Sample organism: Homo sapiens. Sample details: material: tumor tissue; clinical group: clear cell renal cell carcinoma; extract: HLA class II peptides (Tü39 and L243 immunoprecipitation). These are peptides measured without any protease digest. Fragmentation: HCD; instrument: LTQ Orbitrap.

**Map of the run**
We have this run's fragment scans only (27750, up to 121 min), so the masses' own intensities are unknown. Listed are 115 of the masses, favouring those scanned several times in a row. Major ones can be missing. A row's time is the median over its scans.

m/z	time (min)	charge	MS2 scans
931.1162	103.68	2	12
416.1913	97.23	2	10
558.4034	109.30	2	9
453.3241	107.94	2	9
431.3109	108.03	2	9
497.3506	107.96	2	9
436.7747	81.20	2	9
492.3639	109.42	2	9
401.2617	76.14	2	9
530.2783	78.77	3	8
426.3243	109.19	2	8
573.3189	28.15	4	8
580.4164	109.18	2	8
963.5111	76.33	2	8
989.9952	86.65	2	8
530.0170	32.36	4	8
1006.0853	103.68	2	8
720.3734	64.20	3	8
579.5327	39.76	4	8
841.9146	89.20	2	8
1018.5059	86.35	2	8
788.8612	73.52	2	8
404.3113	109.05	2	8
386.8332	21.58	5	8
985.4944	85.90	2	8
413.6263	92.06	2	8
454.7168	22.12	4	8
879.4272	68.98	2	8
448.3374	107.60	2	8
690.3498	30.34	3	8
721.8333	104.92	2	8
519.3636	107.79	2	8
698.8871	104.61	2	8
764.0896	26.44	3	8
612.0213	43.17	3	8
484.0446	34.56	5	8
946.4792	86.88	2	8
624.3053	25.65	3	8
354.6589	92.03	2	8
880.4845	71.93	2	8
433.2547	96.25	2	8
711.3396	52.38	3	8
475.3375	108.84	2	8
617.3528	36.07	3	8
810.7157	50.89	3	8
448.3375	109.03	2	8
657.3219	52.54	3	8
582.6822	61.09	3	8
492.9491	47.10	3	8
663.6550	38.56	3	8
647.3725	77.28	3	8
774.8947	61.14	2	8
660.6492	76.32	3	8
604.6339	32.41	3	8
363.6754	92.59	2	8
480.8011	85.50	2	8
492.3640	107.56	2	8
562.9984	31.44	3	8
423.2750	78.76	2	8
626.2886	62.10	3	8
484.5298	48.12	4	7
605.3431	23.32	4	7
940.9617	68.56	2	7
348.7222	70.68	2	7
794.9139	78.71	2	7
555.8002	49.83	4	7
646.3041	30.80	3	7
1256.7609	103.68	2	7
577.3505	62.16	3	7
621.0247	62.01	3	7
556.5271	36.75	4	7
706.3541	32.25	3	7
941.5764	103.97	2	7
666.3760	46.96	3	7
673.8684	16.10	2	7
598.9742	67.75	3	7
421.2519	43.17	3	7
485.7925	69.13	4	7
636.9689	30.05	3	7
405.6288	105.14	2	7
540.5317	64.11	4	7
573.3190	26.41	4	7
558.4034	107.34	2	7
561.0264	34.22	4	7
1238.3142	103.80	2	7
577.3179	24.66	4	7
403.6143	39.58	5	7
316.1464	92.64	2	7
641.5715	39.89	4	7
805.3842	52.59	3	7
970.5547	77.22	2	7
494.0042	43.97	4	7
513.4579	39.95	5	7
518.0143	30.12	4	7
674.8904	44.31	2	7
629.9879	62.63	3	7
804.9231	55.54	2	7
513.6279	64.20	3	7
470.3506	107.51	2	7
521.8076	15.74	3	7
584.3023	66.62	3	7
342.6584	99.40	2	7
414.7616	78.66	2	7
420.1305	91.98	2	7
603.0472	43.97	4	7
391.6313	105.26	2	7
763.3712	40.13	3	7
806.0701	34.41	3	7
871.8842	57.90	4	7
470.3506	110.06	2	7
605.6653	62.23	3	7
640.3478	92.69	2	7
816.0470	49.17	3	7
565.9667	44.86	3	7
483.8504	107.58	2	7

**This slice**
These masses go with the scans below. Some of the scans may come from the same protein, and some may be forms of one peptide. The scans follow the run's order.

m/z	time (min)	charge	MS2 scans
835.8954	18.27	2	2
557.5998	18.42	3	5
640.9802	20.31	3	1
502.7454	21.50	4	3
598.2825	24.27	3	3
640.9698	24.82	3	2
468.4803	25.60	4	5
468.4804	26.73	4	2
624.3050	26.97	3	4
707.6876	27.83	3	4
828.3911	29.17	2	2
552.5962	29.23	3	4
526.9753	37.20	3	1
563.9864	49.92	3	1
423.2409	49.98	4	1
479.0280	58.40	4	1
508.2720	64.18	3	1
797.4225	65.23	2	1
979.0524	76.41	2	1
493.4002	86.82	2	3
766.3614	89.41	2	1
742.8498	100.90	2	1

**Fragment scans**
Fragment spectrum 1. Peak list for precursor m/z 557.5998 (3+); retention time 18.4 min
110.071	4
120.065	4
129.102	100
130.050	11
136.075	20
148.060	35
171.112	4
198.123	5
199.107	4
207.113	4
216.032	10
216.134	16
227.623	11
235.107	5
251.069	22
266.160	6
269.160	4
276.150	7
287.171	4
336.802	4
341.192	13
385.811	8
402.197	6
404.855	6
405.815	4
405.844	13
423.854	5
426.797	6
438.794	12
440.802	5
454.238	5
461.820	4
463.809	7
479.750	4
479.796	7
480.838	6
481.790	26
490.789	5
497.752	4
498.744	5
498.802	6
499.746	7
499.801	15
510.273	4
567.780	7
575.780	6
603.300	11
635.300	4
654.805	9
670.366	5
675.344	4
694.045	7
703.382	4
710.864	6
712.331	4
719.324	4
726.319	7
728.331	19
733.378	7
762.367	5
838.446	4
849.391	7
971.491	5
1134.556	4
Assigned peaks: 148.060 is y1 +E | 251.069 is y2 +C | 712.331 is y6 | 849.391 is y7 +H | 635.300 is y10 2+ +YEK | 728.331 is y12 2+ +AD | 216.134 is b2 +SK | 287.171 is b3 +A | 402.197 is b4 +D | 675.344 is b11 2+ | 710.864 is b12 2+ +A | 762.367 is b13 2+ +C | 130.050 is y1-H2O | 719.324 is y12-H2O 2+ | 198.123 is b2-H2O | 199.107 is b2-NH3 | 269.160 is b3-H2O | 110.071 is Imm-H | 136.075 is Imm-Y
Match: SKADYEKHKVYACE (99%)
Source protein: Immunoglobulin kappa constant (IGKC, P01834) (or a close relative)

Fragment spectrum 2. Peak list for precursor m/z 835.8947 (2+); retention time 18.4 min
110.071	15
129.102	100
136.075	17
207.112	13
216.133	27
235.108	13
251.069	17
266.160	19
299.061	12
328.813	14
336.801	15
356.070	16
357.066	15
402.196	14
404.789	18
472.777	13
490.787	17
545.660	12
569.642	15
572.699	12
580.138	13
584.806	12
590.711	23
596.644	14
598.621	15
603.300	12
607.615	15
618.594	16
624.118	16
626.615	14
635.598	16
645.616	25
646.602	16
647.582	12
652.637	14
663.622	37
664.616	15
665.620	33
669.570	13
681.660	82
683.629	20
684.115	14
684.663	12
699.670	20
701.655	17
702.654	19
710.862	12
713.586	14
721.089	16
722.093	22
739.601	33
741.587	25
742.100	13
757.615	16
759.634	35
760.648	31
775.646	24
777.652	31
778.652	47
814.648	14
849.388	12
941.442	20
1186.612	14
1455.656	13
The same neutral mass as scan 1, at another charge and at about the same time. The peaks in common include scan 1's b2, b4, b12 2+, y2 and y7.
Assigned peaks: 251.069 is y2 +CE | 849.388 is y7 | 1455.656 is y12 | 216.133 is b2 +SK | 402.196 is b4 +AD | 1186.612 is b10 | 710.862 is b12 2+ +YA | 941.442 is b8-H2O | 584.806 is b10-H2O 2+ | 110.071 is Imm-H | 136.075 is Imm-Y
Match: SKADYEKHKVYACE (90%)
Source protein: Immunoglobulin kappa constant (IGKC, P01834) (or a close relative)

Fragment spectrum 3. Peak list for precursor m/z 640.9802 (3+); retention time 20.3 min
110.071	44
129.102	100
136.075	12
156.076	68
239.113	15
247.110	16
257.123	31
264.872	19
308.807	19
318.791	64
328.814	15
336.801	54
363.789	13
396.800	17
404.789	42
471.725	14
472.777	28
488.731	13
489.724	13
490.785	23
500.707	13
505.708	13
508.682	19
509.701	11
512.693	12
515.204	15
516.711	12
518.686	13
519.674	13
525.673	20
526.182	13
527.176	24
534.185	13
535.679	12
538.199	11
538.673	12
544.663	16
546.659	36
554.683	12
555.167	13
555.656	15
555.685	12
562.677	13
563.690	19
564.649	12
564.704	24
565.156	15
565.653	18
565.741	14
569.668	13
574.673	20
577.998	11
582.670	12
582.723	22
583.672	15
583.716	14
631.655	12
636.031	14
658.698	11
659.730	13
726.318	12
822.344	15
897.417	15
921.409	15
Assigned peaks: 156.076 is y1 +H | 257.123 is y2 +T | 822.344 is y7 | 921.409 is y8 +V | 239.113 is y2-H2O | 110.071 is Imm-H | 136.075 is Imm-Y
Match: KADYEKHKVYACEVTH (90%)
Source protein: Immunoglobulin kappa constant (IGKC, P01834) (or a close relative)

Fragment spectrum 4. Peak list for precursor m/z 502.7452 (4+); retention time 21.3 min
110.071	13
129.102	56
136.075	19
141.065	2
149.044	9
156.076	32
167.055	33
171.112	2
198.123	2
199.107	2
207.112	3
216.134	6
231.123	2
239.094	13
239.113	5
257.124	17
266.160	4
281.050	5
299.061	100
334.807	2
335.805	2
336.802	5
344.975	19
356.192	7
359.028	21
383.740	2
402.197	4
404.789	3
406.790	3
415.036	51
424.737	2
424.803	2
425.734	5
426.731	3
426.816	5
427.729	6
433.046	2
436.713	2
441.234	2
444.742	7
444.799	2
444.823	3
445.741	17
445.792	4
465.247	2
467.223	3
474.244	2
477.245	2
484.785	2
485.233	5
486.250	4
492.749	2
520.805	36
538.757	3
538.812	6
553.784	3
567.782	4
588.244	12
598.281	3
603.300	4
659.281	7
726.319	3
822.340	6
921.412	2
Compared with scan 3, this peptide measures about 87.03 Da heavier. The peaks in common include scan 3's y1, y2, y7 and y8.
Assigned peaks: 156.076 is y1 +H | 257.124 is y2 +T | 356.192 is y3 +V | 485.233 is y4 +E | 588.244 is y5 +C | 659.281 is y6 +A | 822.340 is y7 +Y | 921.412 is y8 +V | 598.281 is y15 3+ | 216.134 is b2 +SK | 402.197 is b4 +AD | 474.244 is b12 3+ | 239.113 is y2-H2O | 467.223 is y4-H2O | 198.123 is b2-H2O | 199.107 is b2-NH3 | 110.071 is Imm-H | 136.075 is Imm-Y
Match: SKADYEKHKVYACEVTH (98%)
Source protein: Immunoglobulin kappa constant (IGKC, P01834) (or a close relative)

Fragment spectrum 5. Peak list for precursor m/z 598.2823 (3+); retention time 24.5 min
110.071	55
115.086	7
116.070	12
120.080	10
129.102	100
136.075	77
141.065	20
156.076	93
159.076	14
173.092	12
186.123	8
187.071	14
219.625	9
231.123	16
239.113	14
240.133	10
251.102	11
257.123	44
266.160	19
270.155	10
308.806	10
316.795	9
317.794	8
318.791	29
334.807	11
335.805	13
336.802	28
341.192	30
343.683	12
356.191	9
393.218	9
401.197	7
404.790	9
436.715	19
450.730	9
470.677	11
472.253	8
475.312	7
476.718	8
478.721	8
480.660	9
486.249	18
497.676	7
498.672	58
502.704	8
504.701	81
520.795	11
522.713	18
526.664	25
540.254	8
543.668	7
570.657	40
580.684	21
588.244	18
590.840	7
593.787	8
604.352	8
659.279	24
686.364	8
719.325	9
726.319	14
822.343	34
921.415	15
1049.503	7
Against scan 3, the neutral mass is about 128.09 Da lighter. Shared peaks include that scan's y1, y2, y7 and y8.
Assigned peaks: 156.076 is y1 +H | 257.123 is y2 +T | 356.191 is y3 +V | 588.244 is y5 +CE | 659.279 is y6 +A | 822.343 is y7 +Y | 921.415 is y8 +V | 1049.503 is y9 +K | 593.787 is y10 2+ +H | 187.071 is b2 +AD | 436.715 is b7 2+ | 486.249 is b8 2+ +V | 719.325 is b12 2+ | 239.113 is y2-H2O | 726.319 is b6-H2O | 159.076 is a2 | 110.071 is Imm-H | 136.075 is Imm-Y
Match: ADYEKHKVYACEVTH (99%)
Source protein: Immunoglobulin kappa constant (IGKC, P01834) (or a close relative)

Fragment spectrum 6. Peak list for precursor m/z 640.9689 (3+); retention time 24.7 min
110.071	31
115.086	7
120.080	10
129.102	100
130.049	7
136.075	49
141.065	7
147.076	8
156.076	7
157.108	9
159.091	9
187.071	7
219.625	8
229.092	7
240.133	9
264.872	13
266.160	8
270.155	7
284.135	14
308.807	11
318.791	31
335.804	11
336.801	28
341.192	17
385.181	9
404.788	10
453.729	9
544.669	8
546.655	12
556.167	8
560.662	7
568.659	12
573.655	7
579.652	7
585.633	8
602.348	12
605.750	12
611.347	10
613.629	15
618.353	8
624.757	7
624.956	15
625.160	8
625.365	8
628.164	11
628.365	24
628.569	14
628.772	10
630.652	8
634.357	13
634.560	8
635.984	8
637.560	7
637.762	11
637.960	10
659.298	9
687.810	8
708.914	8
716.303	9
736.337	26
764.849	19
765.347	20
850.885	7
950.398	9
Compared with scan 5, the neutral mass is about 128.06 Da heavier. The peaks in common include that scan's b2. Moved by the same mass: that scan's y1 to 284.135 (y2 here), y2 to 385.181 (y3 here), y5 to 716.303 (y6 here), y7 to 950.398 (y8 here).
Assigned peaks: 147.076 is y1 +Q | 284.135 is y2 +H | 385.181 is y3 +T | 716.303 is y6 +CEV | 950.398 is y8 +YA | 187.071 is b2 +AD | 130.049 is y1-NH3 | 110.071 is Imm-H | 136.075 is Imm-Y
Match: ADYEKHKVYACEVTHQ (90%)
Source protein: Immunoglobulin kappa constant (IGKC, P01834) (or a close relative)

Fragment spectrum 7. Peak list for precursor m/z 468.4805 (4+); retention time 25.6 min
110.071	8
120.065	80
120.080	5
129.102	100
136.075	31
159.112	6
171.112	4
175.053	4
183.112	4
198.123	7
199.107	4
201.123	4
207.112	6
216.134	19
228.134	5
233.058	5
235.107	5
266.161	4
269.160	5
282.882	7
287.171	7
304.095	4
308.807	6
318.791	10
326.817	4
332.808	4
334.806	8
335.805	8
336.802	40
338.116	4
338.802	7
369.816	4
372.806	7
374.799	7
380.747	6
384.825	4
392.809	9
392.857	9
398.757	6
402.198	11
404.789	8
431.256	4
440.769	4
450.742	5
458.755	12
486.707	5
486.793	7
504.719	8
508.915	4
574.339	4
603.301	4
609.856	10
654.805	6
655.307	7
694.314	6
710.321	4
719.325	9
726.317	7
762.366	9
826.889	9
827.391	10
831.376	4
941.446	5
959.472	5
Relative to scan 4, the neutral mass is about 137.06 Da lighter. Shared peaks include that scan's b2 and b4. Shifted by that mass: that scan's y2 to 120.065 (y1 here).
Assigned peaks: 120.065 is y1 +T | 216.134 is b2 +SK | 287.171 is b3 +A | 402.198 is b4 +D | 762.366 is b13 2+ | 826.889 is b14 2+ +E | 201.123 is y2-H2O | 198.123 is b2-H2O | 199.107 is b2-NH3 | 269.160 is b3-H2O | 941.446 is b8-H2O | 304.095 is internal-ACE | 338.116 is internal-YAC | 110.071 is Imm-H | 136.075 is Imm-Y | 827.391 is b14 2+ isotope
Match: SKADYEKHKVYACEVT (99%)
Source protein: Immunoglobulin kappa constant (IGKC, P01834) (or a close relative)

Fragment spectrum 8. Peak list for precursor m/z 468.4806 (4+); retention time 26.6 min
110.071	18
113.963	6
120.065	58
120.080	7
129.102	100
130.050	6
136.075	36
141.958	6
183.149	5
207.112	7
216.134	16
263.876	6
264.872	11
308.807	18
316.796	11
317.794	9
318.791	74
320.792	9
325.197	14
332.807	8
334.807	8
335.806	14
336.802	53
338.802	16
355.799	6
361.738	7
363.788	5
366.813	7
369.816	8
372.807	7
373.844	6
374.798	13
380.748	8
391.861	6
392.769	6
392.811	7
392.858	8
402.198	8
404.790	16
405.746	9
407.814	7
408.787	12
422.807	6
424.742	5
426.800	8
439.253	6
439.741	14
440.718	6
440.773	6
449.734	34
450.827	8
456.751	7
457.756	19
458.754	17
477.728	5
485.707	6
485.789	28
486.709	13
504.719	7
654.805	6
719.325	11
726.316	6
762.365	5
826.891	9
Same precursor as scan 7. Shared peaks include scan 7's b2, b4, b13 2+, b14 2+ and y1.
Assigned peaks: 120.065 is y1 +T | 216.134 is b2 +SK | 402.198 is b4 +AD | 762.365 is b13 2+ | 826.891 is b14 2+ +E | 110.071 is Imm-H | 136.075 is Imm-Y
Match: SKADYEKHKVYACEVT (90%)
Source protein: Immunoglobulin kappa constant (IGKC, P01834) (or a close relative)

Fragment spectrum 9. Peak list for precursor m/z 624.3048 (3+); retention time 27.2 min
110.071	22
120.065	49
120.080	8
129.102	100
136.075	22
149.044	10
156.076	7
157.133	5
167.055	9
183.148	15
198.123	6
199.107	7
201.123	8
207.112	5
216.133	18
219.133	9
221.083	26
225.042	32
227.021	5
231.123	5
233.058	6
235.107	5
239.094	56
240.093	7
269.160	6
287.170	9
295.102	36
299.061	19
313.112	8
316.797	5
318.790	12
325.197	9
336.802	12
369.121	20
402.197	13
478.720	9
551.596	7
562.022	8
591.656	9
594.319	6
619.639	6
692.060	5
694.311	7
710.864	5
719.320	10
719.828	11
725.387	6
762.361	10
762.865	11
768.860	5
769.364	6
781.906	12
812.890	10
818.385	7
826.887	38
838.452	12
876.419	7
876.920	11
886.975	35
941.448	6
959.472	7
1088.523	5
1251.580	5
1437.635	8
The same neutral mass as scan 7, at another charge, but 2 min later. Shared peaks include that scan's b2, b3, b4, b13 2+, b14 2+ and y1.
Assigned peaks: 120.065 is y1 +T | 219.133 is y2 +V | 216.133 is b2 +SK | 287.170 is b3 +A | 402.197 is b4 +D | 710.864 is b12 2+ | 762.361 is b13 2+ +C | 826.887 is b14 2+ +E | 876.419 is b15 2+ +V | 201.123 is y2-H2O | 198.123 is b2-H2O | 199.107 is b2-NH3 | 269.160 is b3-H2O | 941.448 is b8-H2O | 110.071 is Imm-H | 136.075 is Imm-Y | 762.865 is b13 2+ isotope | 876.920 is b15 2+ isotope
Match: SKADYEKHKVYACEVT (99%)
Source protein: Immunoglobulin kappa constant (IGKC, P01834) (or a close relative)

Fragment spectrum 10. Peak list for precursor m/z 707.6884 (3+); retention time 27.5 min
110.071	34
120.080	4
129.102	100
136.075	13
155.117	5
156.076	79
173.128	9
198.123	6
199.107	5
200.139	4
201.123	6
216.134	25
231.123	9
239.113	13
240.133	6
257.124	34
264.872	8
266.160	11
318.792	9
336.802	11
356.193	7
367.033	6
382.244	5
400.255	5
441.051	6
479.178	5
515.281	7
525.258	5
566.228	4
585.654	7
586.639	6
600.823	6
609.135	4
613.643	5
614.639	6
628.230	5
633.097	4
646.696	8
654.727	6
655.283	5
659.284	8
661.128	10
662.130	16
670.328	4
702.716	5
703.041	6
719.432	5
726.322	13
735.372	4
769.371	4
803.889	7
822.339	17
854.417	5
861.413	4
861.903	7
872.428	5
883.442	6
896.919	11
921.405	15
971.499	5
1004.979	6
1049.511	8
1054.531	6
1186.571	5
Relative to scan 4, this peptide measures about 113.09 Da heavier. The peaks in common include that scan's y1, y2, y3, y6, y7 and y8. Moved by the same mass: that scan's b4 to 515.281 (b5 here).
Assigned peaks: 156.076 is y1 +H | 257.124 is y2 +T | 356.193 is y3 +V | 659.284 is y6 +ACE | 822.339 is y7 +Y | 921.405 is y8 +V | 1049.511 is y9 +K | 525.258 is y9 2+ | 1186.571 is y10 +H | 803.889 is y13 2+ +YEK | 861.413 is y14 2+ +D | 896.919 is y15 2+ +A | 201.123 is b2 +LS | 400.255 is b4 +KA | 515.281 is b5 +D | 600.823 is b10 2+ | 883.442 is b15 2+ | 239.113 is y2-H2O | 382.244 is b4-H2O | 1054.531 is b9-H2O | 173.128 is a2 | 198.123 is internal-SK-H2O | 200.139 is internal-KA | 216.134 is internal-SK | 266.160 is internal-KH | 479.178 is internal-ADYE | 110.071 is Imm-H | 136.075 is Imm-Y
Match: LSKADYEKHKVYACEVTH (99%)
Source protein: Immunoglobulin kappa constant (IGKC, P01834) (or a close relative)

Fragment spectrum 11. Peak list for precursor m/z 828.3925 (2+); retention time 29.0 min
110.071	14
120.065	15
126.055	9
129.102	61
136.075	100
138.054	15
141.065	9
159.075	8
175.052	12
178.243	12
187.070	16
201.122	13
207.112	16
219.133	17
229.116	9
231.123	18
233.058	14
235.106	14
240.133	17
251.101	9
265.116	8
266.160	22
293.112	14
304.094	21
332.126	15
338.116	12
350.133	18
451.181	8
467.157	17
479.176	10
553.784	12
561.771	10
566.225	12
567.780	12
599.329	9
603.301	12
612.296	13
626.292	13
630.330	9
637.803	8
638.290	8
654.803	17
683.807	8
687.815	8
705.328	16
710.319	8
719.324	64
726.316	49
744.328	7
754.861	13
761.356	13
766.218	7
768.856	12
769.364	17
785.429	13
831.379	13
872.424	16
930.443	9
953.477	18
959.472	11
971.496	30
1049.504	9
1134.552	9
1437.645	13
Relative to scan 5, the neutral mass is about 137.05 Da lighter. The peaks in common include that scan's b2 and b12 2+. Shifted by that mass: that scan's y2 to 120.065 (y1 here), y3 to 219.133 (y2 here), y5 to 451.181 (y4 here).
Assigned peaks: 120.065 is y1 +T | 219.133 is y2 +V | 451.181 is y4 +CE | 1049.504 is y9 | 187.070 is b2 +AD | 350.133 is b3 +Y | 479.176 is b4 +E | 744.328 is b6 +KH | 872.424 is b7 +K | 971.496 is b8 +V | 1134.552 is b9 +Y | 567.780 is b9 2+ | 603.301 is b10 2+ +A | 654.803 is b11 2+ +C | 1437.645 is b12 +E | 719.324 is b12 2+ | 768.856 is b13 2+ +V | 201.122 is y2-H2O | 332.126 is b3-H2O | 726.316 is b6-H2O | 953.477 is b8-H2O | 710.319 is b12-H2O 2+ | 159.075 is a2 | 175.052 is internal-AC | 207.112 is internal-YA-CO | 229.116 is internal-EV | 233.058 is internal-CE | 235.106 is internal-YA | 265.116 is internal-YE-CO | 266.160 is internal-KH | 293.112 is internal-YE | 304.094 is internal-ACE | 338.116 is internal-YAC | 467.157 is internal-YACE | 110.071 is Imm-H | 136.075 is Imm-Y | 769.364 is b13 2+ isotope
Match: ADYEKHKVYACEVT (99%)
Source protein: Immunoglobulin kappa constant (IGKC, P01834) (or a close relative)

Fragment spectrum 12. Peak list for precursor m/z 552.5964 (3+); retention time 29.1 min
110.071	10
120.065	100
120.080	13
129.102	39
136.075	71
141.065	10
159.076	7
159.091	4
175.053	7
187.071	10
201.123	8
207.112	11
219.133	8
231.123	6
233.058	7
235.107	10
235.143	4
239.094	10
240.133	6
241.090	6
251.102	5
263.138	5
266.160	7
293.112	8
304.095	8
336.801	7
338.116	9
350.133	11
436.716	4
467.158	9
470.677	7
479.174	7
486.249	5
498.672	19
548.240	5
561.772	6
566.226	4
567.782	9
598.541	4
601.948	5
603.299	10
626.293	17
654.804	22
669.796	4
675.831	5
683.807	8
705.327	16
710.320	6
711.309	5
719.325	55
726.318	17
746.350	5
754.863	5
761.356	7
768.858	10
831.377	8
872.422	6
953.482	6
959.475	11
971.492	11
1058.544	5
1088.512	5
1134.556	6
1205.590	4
The same neutral mass as scan 11, at another charge and at about the same time. Recurring here: scan 11's b9, b9 2+, b10 2+, b11 2+, b12 2+, b13 2+, y1 and y2.
Assigned peaks: 120.065 is y1 +T | 219.133 is y2 +V | 187.071 is b2 +AD | 350.133 is b3 +Y | 479.174 is b4 +E | 872.422 is b7 +KHK | 436.716 is b7 2+ | 971.492 is b8 +V | 486.249 is b8 2+ | 1134.556 is b9 +Y | 567.782 is b9 2+ | 1205.590 is b10 +A | 603.299 is b10 2+ | 654.804 is b11 2+ +C | 719.325 is b12 2+ +E | 768.858 is b13 2+ +V | 201.123 is y2-H2O | 726.318 is b6-H2O | 953.482 is b8-H2O | 710.320 is b12-H2O 2+ | 159.076 is a2 | 175.053 is internal-AC | 207.112 is internal-YA-CO | 233.058 is internal-CE | 235.107 is internal-YA | 235.143 is internal-VY-CO | 263.138 is internal-VY | 266.160 is internal-KH | 293.112 is internal-YE | 304.095 is internal-ACE | 338.116 is internal-YAC | 467.158 is internal-YACE | 110.071 is Imm-H | 136.075 is Imm-Y
Match: ADYEKHKVYACEVT (99%)
Source protein: Immunoglobulin kappa constant (IGKC, P01834) (or a close relative)

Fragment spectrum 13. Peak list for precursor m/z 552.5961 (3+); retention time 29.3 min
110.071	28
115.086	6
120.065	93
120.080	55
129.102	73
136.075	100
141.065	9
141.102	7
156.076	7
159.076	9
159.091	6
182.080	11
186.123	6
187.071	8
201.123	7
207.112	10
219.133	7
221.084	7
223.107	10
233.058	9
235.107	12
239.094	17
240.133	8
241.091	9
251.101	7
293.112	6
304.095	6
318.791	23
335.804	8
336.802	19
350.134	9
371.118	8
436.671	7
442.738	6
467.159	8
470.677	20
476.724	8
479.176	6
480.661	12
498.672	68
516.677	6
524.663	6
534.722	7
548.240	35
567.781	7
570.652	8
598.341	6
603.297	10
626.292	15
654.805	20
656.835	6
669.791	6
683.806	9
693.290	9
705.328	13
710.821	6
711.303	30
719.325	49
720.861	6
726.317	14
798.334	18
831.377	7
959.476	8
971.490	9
The same precursor as scan 12 and at about the same time. The peaks in common include scan 12's b4, b8, b9 2+, b10 2+, b11 2+, b12 2+, y1 and y2.
Assigned peaks: 120.065 is y1 +T | 219.133 is y2 +V | 187.071 is b2 +AD | 350.134 is b3 +Y | 479.176 is b4 +E | 971.490 is b8 | 567.781 is b9 2+ +Y | 603.297 is b10 2+ +A | 654.805 is b11 2+ +C | 719.325 is b12 2+ +E | 201.123 is y2-H2O | 726.317 is b6-H2O | 159.076 is a2 | 304.095 is internal-ACE | 467.159 is internal-YACE | 110.071 is Imm-H | 136.075 is Imm-Y
Match: ADYEKHKVYACEVT (99%)
Source protein: Immunoglobulin kappa constant (IGKC, P01834) (or a close relative)

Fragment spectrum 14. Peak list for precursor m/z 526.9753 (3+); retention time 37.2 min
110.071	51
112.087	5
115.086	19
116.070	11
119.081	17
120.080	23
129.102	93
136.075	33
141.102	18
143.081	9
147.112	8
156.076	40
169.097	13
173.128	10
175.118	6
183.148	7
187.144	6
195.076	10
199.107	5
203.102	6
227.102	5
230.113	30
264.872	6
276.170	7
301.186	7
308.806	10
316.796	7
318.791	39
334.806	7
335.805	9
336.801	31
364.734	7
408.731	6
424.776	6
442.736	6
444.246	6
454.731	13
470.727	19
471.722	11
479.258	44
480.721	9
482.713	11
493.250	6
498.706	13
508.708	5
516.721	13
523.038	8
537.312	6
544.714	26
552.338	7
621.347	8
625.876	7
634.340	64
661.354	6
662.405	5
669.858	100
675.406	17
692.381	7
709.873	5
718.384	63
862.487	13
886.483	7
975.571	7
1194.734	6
Assigned peaks: 156.076 is y1 +H | 493.250 is y4 +SIH | 621.347 is y5 +K | 692.381 is y6 +A | 862.487 is y8 +GL | 975.571 is y9 +L | 552.338 is y10 2+ +K | 625.876 is y11 2+ +F | 675.406 is y12 2+ +V | 230.113 is b2 +TQ | 301.186 is a3 | 110.071 is Imm-H | 120.080 is Imm-F
Match: TQVFKLGLAKSIHH (99%)
Source protein: Small ribosomal subunit protein uS4 (RPS9, P46781)

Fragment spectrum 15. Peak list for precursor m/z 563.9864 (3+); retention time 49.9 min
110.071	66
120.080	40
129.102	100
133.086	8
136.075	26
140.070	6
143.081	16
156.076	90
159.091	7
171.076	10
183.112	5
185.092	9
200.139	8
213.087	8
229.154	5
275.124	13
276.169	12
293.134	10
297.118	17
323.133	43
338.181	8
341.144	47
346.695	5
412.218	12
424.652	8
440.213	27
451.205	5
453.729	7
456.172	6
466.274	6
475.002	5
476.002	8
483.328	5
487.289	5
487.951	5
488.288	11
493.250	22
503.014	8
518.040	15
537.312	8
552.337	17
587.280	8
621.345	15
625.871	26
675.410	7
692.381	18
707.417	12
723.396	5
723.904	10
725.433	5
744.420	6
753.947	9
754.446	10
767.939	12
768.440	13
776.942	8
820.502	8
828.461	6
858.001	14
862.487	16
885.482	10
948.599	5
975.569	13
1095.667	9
Against scan 14, this peptide measures about 111.03 Da heavier. The peaks in common include scan 14's y4, y5, y6, y8, y9, y10 2+, y11 2+ and y12 2+. Shifted by that mass: scan 14's b2 to 341.144 (b3 here).
Assigned peaks: 156.076 is y1 +H | 293.134 is y2 +H | 493.250 is y4 +SI | 621.345 is y5 +K | 692.381 is y6 +A | 346.695 is y6 2+ | 862.487 is y8 +GL | 975.569 is y9 +L | 488.288 is y9 2+ | 552.337 is y10 2+ +K | 625.871 is y11 2+ +F | 675.410 is y12 2+ +V | 213.087 is b2 +[-17.0265]-QT | 341.144 is b3 +Q | 440.213 is b4 +V | 587.280 is b5 +F | 828.461 is b7 +KL | 885.482 is b8 +G | 767.939 is b14 2+ | 275.124 is y2-H2O | 338.181 is y6-NH3 2+ | 323.133 is b3-H2O | 185.092 is a2 | 412.218 is a4 | 200.139 is internal-AK | 276.169 is internal-FK | 466.274 is internal-KSIH | 110.071 is Imm-H | 120.080 is Imm-F | 768.440 is b14 2+ isotope
Match: [-17.0265]-QTQVFKLGLAKSIHH (99%)
Source protein: Small ribosomal subunit protein uS4 (RPS9, P46781)

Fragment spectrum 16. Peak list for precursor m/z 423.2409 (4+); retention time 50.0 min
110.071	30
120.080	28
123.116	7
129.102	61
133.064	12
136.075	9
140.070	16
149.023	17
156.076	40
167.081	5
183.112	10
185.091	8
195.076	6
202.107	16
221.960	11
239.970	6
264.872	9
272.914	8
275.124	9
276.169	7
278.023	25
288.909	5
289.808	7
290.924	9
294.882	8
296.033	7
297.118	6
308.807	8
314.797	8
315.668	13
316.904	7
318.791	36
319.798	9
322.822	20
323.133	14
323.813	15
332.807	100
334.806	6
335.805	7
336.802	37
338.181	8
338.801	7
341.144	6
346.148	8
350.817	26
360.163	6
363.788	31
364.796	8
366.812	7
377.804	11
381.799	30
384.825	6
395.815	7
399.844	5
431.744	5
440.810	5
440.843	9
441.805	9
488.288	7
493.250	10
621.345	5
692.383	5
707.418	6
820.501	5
The same neutral mass as scan 15, in a different charge state and at about the same time. Shared peaks include scan 15's b3, y1, y4, y5, y6 and y9 2+.
Assigned peaks: 156.076 is y1 +H | 493.250 is y4 +SIH | 621.345 is y5 +K | 692.383 is y6 +A | 431.744 is y8 2+ +GL | 488.288 is y9 2+ +L | 341.144 is b3 +[-17.0265]-QTQ | 275.124 is y2-H2O | 338.181 is y6-NH3 2+ | 195.076 is b2-H2O | 323.133 is b3-H2O | 185.091 is a2 | 110.071 is Imm-H | 120.080 is Imm-F
Match: [-17.0265]-QTQVFKLGLAKSIHH (99%)
Source protein: Small ribosomal subunit protein uS4 (RPS9, P46781)

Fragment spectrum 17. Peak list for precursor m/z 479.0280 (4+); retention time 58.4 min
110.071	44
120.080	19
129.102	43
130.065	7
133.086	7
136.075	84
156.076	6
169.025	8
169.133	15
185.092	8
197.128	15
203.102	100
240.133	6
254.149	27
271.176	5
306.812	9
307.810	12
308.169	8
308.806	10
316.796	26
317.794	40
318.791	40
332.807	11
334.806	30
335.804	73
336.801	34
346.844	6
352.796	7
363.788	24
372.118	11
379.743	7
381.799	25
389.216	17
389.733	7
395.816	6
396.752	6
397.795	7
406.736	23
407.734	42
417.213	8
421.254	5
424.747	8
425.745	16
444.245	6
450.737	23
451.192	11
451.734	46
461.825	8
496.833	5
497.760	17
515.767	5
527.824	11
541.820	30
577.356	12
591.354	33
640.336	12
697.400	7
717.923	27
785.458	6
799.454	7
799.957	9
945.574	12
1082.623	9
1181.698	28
Assigned peaks: 203.102 is y2 +PS | 945.574 is b8 | 1082.623 is b9 +H | 541.820 is b9 2+ | 1181.698 is b10 +V | 591.354 is b10 2+ | 717.923 is b13 2+ +PVG | 799.454 is b14 2+ +Y | 185.092 is y2-H2O | 240.133 is b2-H2O | 254.149 is internal-PVG | 308.169 is internal-AHV | 417.213 is internal-PVGY | 421.254 is internal-IAHV | 110.071 is Imm-H | 136.075 is Imm-Y | 799.957 is b14 2+ isotope
Match: KEKVYIIAHVPVGYLPS (90%)
Source protein: Cyclic GMP-AMP phosphodiesterase SMPDL3A (SMPDL3A, Q92484)

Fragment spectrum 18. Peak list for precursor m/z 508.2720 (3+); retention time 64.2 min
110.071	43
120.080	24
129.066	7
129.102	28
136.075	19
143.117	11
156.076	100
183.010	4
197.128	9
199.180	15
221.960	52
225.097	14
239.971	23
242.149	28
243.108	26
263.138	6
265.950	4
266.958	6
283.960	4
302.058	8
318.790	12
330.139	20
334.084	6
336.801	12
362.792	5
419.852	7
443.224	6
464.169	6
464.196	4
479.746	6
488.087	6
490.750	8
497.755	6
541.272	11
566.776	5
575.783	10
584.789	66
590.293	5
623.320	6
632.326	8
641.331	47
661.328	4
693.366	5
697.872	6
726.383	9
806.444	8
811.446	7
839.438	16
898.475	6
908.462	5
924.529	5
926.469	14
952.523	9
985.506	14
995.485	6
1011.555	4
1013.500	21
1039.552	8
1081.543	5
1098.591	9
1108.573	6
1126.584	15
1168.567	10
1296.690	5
Assigned peaks: 156.076 is y1 +H | 243.108 is y2 +S | 330.139 is y3 +S | 443.224 is y4 +L | 590.293 is y5 +F | 661.328 is y6 +A | 490.750 is y8 2+ +YR | 1081.543 is y9 +T | 541.272 is y9 2+ | 1168.567 is y10 +S | 584.789 is y10 2+ | 641.331 is y11 2+ +L | 697.872 is y12 2+ +L | 726.383 is y13 2+ +G | 129.066 is b2 +AG | 242.149 is b3 +L | 225.097 is y2-H2O | 575.783 is y10-H2O 2+ | 632.326 is y11-H2O 2+ | 110.071 is Imm-H | 120.080 is Imm-F | 136.075 is Imm-Y
Match: AGLLSTYRAFLSSH (99%)
Source protein: Collagen alpha-1(XV) chain (COL15A1, P39059)

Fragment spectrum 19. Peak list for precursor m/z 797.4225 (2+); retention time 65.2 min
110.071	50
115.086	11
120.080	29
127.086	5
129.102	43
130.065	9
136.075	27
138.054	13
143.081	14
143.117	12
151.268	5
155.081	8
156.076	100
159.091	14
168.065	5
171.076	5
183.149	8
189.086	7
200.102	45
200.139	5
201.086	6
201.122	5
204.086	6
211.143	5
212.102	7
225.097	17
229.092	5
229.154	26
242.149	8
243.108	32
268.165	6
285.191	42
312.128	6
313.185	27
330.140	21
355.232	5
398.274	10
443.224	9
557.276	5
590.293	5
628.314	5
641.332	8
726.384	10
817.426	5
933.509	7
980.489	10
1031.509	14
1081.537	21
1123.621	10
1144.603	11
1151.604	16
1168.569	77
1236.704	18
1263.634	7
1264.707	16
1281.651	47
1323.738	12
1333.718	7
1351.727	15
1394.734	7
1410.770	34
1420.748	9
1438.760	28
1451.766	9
Against scan 18, the neutral mass is about 71.04 Da heavier. Shared peaks include scan 18's y2, y3, y4, y5, y9, y10, y11 2+ and y13 2+. Moved by the same mass: scan 18's b2 to 200.102 (b3 here), b3 to 313.185 (b4 here).
Assigned peaks: 156.076 is y1 +H | 243.108 is y2 +S | 330.140 is y3 +S | 443.224 is y4 +L | 590.293 is y5 +F | 817.426 is y7 +RA | 980.489 is y8 +Y | 1081.537 is y9 +T | 1168.569 is y10 +S | 1281.651 is y11 +L | 641.332 is y11 2+ | 1394.734 is y12 +L | 1451.766 is y13 +G | 726.384 is y13 2+ | 143.081 is b2 +AA | 200.102 is b3 +G | 313.185 is b4 +L | 933.509 is b9 | 1151.604 is b11 +AF | 1264.707 is b12 +L | 1351.727 is b13 +S | 1438.760 is b14 +S | 225.097 is y2-H2O | 312.128 is y3-H2O | 1263.634 is y11-H2O | 1333.718 is b13-H2O | 1420.748 is b14-H2O | 115.086 is a2 | 285.191 is a4 | 1123.621 is a11 | 1236.704 is a12 | 1323.738 is a13 | 1410.770 is a14 | 171.076 is internal-ST-H2O | 189.086 is internal-ST | 201.122 is internal-LS | 242.149 is internal-AGL | 355.232 is internal-AGLL | 110.071 is Imm-H | 120.080 is Imm-F | 136.075 is Imm-Y
Match: AAGLLSTYRAFLSSH (99%)
Source protein: Collagen alpha-1(XV) chain (COL15A1, P39059)

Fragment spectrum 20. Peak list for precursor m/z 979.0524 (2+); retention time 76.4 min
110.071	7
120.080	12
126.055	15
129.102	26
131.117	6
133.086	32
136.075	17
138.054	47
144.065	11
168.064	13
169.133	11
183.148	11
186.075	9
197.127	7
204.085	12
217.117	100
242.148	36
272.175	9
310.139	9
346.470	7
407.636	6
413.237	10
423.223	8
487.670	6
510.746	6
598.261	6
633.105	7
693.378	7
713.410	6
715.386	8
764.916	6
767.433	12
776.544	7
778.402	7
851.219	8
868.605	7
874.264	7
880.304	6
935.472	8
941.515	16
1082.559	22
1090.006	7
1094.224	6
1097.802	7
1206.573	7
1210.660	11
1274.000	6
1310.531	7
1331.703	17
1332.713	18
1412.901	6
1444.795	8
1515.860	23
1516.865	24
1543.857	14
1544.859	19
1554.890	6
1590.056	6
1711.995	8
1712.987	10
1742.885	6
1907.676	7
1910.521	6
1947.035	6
Assigned peaks: no assignments
Match: unassigned

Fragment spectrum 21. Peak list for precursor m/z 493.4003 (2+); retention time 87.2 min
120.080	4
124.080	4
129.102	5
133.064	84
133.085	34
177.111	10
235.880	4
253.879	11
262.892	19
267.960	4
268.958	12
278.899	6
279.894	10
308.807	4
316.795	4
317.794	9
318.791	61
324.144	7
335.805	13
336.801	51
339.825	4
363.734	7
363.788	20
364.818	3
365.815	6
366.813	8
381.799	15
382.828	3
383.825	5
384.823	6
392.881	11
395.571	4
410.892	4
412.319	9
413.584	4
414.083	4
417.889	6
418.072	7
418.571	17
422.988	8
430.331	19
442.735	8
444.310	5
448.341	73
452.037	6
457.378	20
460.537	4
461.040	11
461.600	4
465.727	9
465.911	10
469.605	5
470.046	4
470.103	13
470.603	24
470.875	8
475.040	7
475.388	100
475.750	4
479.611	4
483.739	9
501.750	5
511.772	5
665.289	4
Assigned peaks: no assignments
Match: no peptide assigned

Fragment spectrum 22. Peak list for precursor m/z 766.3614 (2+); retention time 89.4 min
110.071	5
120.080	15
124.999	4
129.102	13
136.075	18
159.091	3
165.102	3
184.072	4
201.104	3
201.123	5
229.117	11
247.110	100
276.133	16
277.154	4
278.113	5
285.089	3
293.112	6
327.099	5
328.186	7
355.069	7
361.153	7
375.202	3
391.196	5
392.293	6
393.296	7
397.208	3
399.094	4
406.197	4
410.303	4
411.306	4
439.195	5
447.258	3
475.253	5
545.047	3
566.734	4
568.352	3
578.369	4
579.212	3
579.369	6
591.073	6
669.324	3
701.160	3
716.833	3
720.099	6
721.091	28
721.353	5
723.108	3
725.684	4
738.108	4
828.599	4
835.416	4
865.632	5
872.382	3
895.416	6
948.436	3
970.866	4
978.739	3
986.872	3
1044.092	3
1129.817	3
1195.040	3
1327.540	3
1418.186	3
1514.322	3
Assigned peaks: 247.110 is y2 +PM | 361.153 is y3 +N | 229.117 is b2 +LD | 328.186 is b3 +V | 475.253 is b4 +F | 895.416 is b7 +QYE | 201.123 is a2 | 447.258 is a4 | 375.202 is internal-VFQ | 391.196 is internal-LYN | 406.197 is internal-YEL | 439.195 is internal-FQY | 120.080 is Imm-F | 136.075 is Imm-Y
Match: LDVFQYELYNPM (99%)
Source protein: Neutral alpha-glucosidase AB (GANAB, Q14697)

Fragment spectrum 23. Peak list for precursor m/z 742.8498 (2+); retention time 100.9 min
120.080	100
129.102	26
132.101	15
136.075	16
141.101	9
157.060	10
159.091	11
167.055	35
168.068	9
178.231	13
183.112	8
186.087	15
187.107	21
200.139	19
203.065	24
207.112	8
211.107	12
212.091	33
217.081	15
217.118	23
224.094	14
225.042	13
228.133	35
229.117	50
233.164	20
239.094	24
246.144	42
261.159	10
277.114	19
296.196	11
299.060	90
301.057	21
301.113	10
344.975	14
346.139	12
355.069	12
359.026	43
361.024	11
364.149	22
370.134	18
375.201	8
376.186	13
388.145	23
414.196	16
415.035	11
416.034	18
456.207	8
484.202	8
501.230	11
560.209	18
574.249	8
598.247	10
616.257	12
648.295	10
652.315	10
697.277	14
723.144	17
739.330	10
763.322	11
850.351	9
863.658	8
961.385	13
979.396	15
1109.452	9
Assigned peaks: 132.101 is y1 +L | 246.144 is y2 +N | 203.065 is b2 +SD | 388.145 is b4 +GQ | 501.230 is b5 +L | 616.257 is b6 +D | 763.322 is b7 +F | 850.351 is b8 +S | 979.396 is b9 +E | 228.133 is y2-H2O | 229.117 is y2-NH3 | 370.134 is b4-H2O | 484.202 is b5-NH3 | 598.247 is b6-H2O | 961.385 is b9-H2O | 301.113 is internal-DGQ | 346.139 is internal-FSE-H2O | 364.149 is internal-FSE | 375.201 is internal-FLN | 376.186 is internal-LDF | 414.196 is internal-DGQL | 120.080 is Imm-F
Match: SDGQLDFSEFLNL (99%)
Source protein: Protein S100-A11 (S100A11, P31949)

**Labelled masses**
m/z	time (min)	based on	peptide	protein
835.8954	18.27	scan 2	SKADYEKHKVYACE	IGKC (or a close relative)
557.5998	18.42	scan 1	SKADYEKHKVYACE	IGKC (or a close relative)
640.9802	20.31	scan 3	KADYEKHKVYACEVTH	IGKC (or a close relative)
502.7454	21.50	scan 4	SKADYEKHKVYACEVTH	IGKC (or a close relative)
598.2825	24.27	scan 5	ADYEKHKVYACEVTH	IGKC (or a close relative)
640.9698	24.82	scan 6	ADYEKHKVYACEVTHQ	IGKC (or a close relative)
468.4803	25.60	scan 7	SKADYEKHKVYACEVT	IGKC (or a close relative)
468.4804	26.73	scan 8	SKADYEKHKVYACEVT	IGKC (or a close relative)
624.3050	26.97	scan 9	SKADYEKHKVYACEVT	IGKC (or a close relative)
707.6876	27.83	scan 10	LSKADYEKHKVYACEVTH	IGKC (or a close relative)
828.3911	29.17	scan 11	ADYEKHKVYACEVT	IGKC (or a close relative)
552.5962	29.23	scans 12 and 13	ADYEKHKVYACEVT	IGKC (or a close relative)
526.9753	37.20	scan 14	TQVFKLGLAKSIHH	RPS9
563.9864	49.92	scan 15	[-17.0265]-QTQVFKLGLAKSIHH	RPS9
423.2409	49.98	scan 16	[-17.0265]-QTQVFKLGLAKSIHH	RPS9
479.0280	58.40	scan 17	KEKVYIIAHVPVGYLPS	SMPDL3A
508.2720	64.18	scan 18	AGLLSTYRAFLSSH	COL15A1
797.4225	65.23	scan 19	AAGLLSTYRAFLSSH	COL15A1
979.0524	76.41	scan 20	unknown	-
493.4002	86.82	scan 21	unknown	-
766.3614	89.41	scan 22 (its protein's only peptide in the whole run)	LDVFQYELYNPM	GANAB (rests on one peptide)
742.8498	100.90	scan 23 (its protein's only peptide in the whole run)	SDGQLDFSEFLNL	S100A11 (rests on one peptide)

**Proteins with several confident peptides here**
- Scans 1, 2, 3, 4, 5, 6, 7, 8, 9, 10, 11, 12 and 13: 8 peptides of Immunoglobulin kappa constant (IGKC, P01834). These scans cover residues 74-92 of its 107 residues. Each could also come from a close relative.
- Scans 14, 15 and 16: 2 peptides of Small ribosomal subunit protein uS4 (RPS9, P46781). These scans cover residues 111-125 of its 194 residues.
- Scans 18 and 19: 2 peptides of Collagen alpha-1(XV) chain (COL15A1, P39059). These scans cover residues 1243-1257 of its 1388 residues.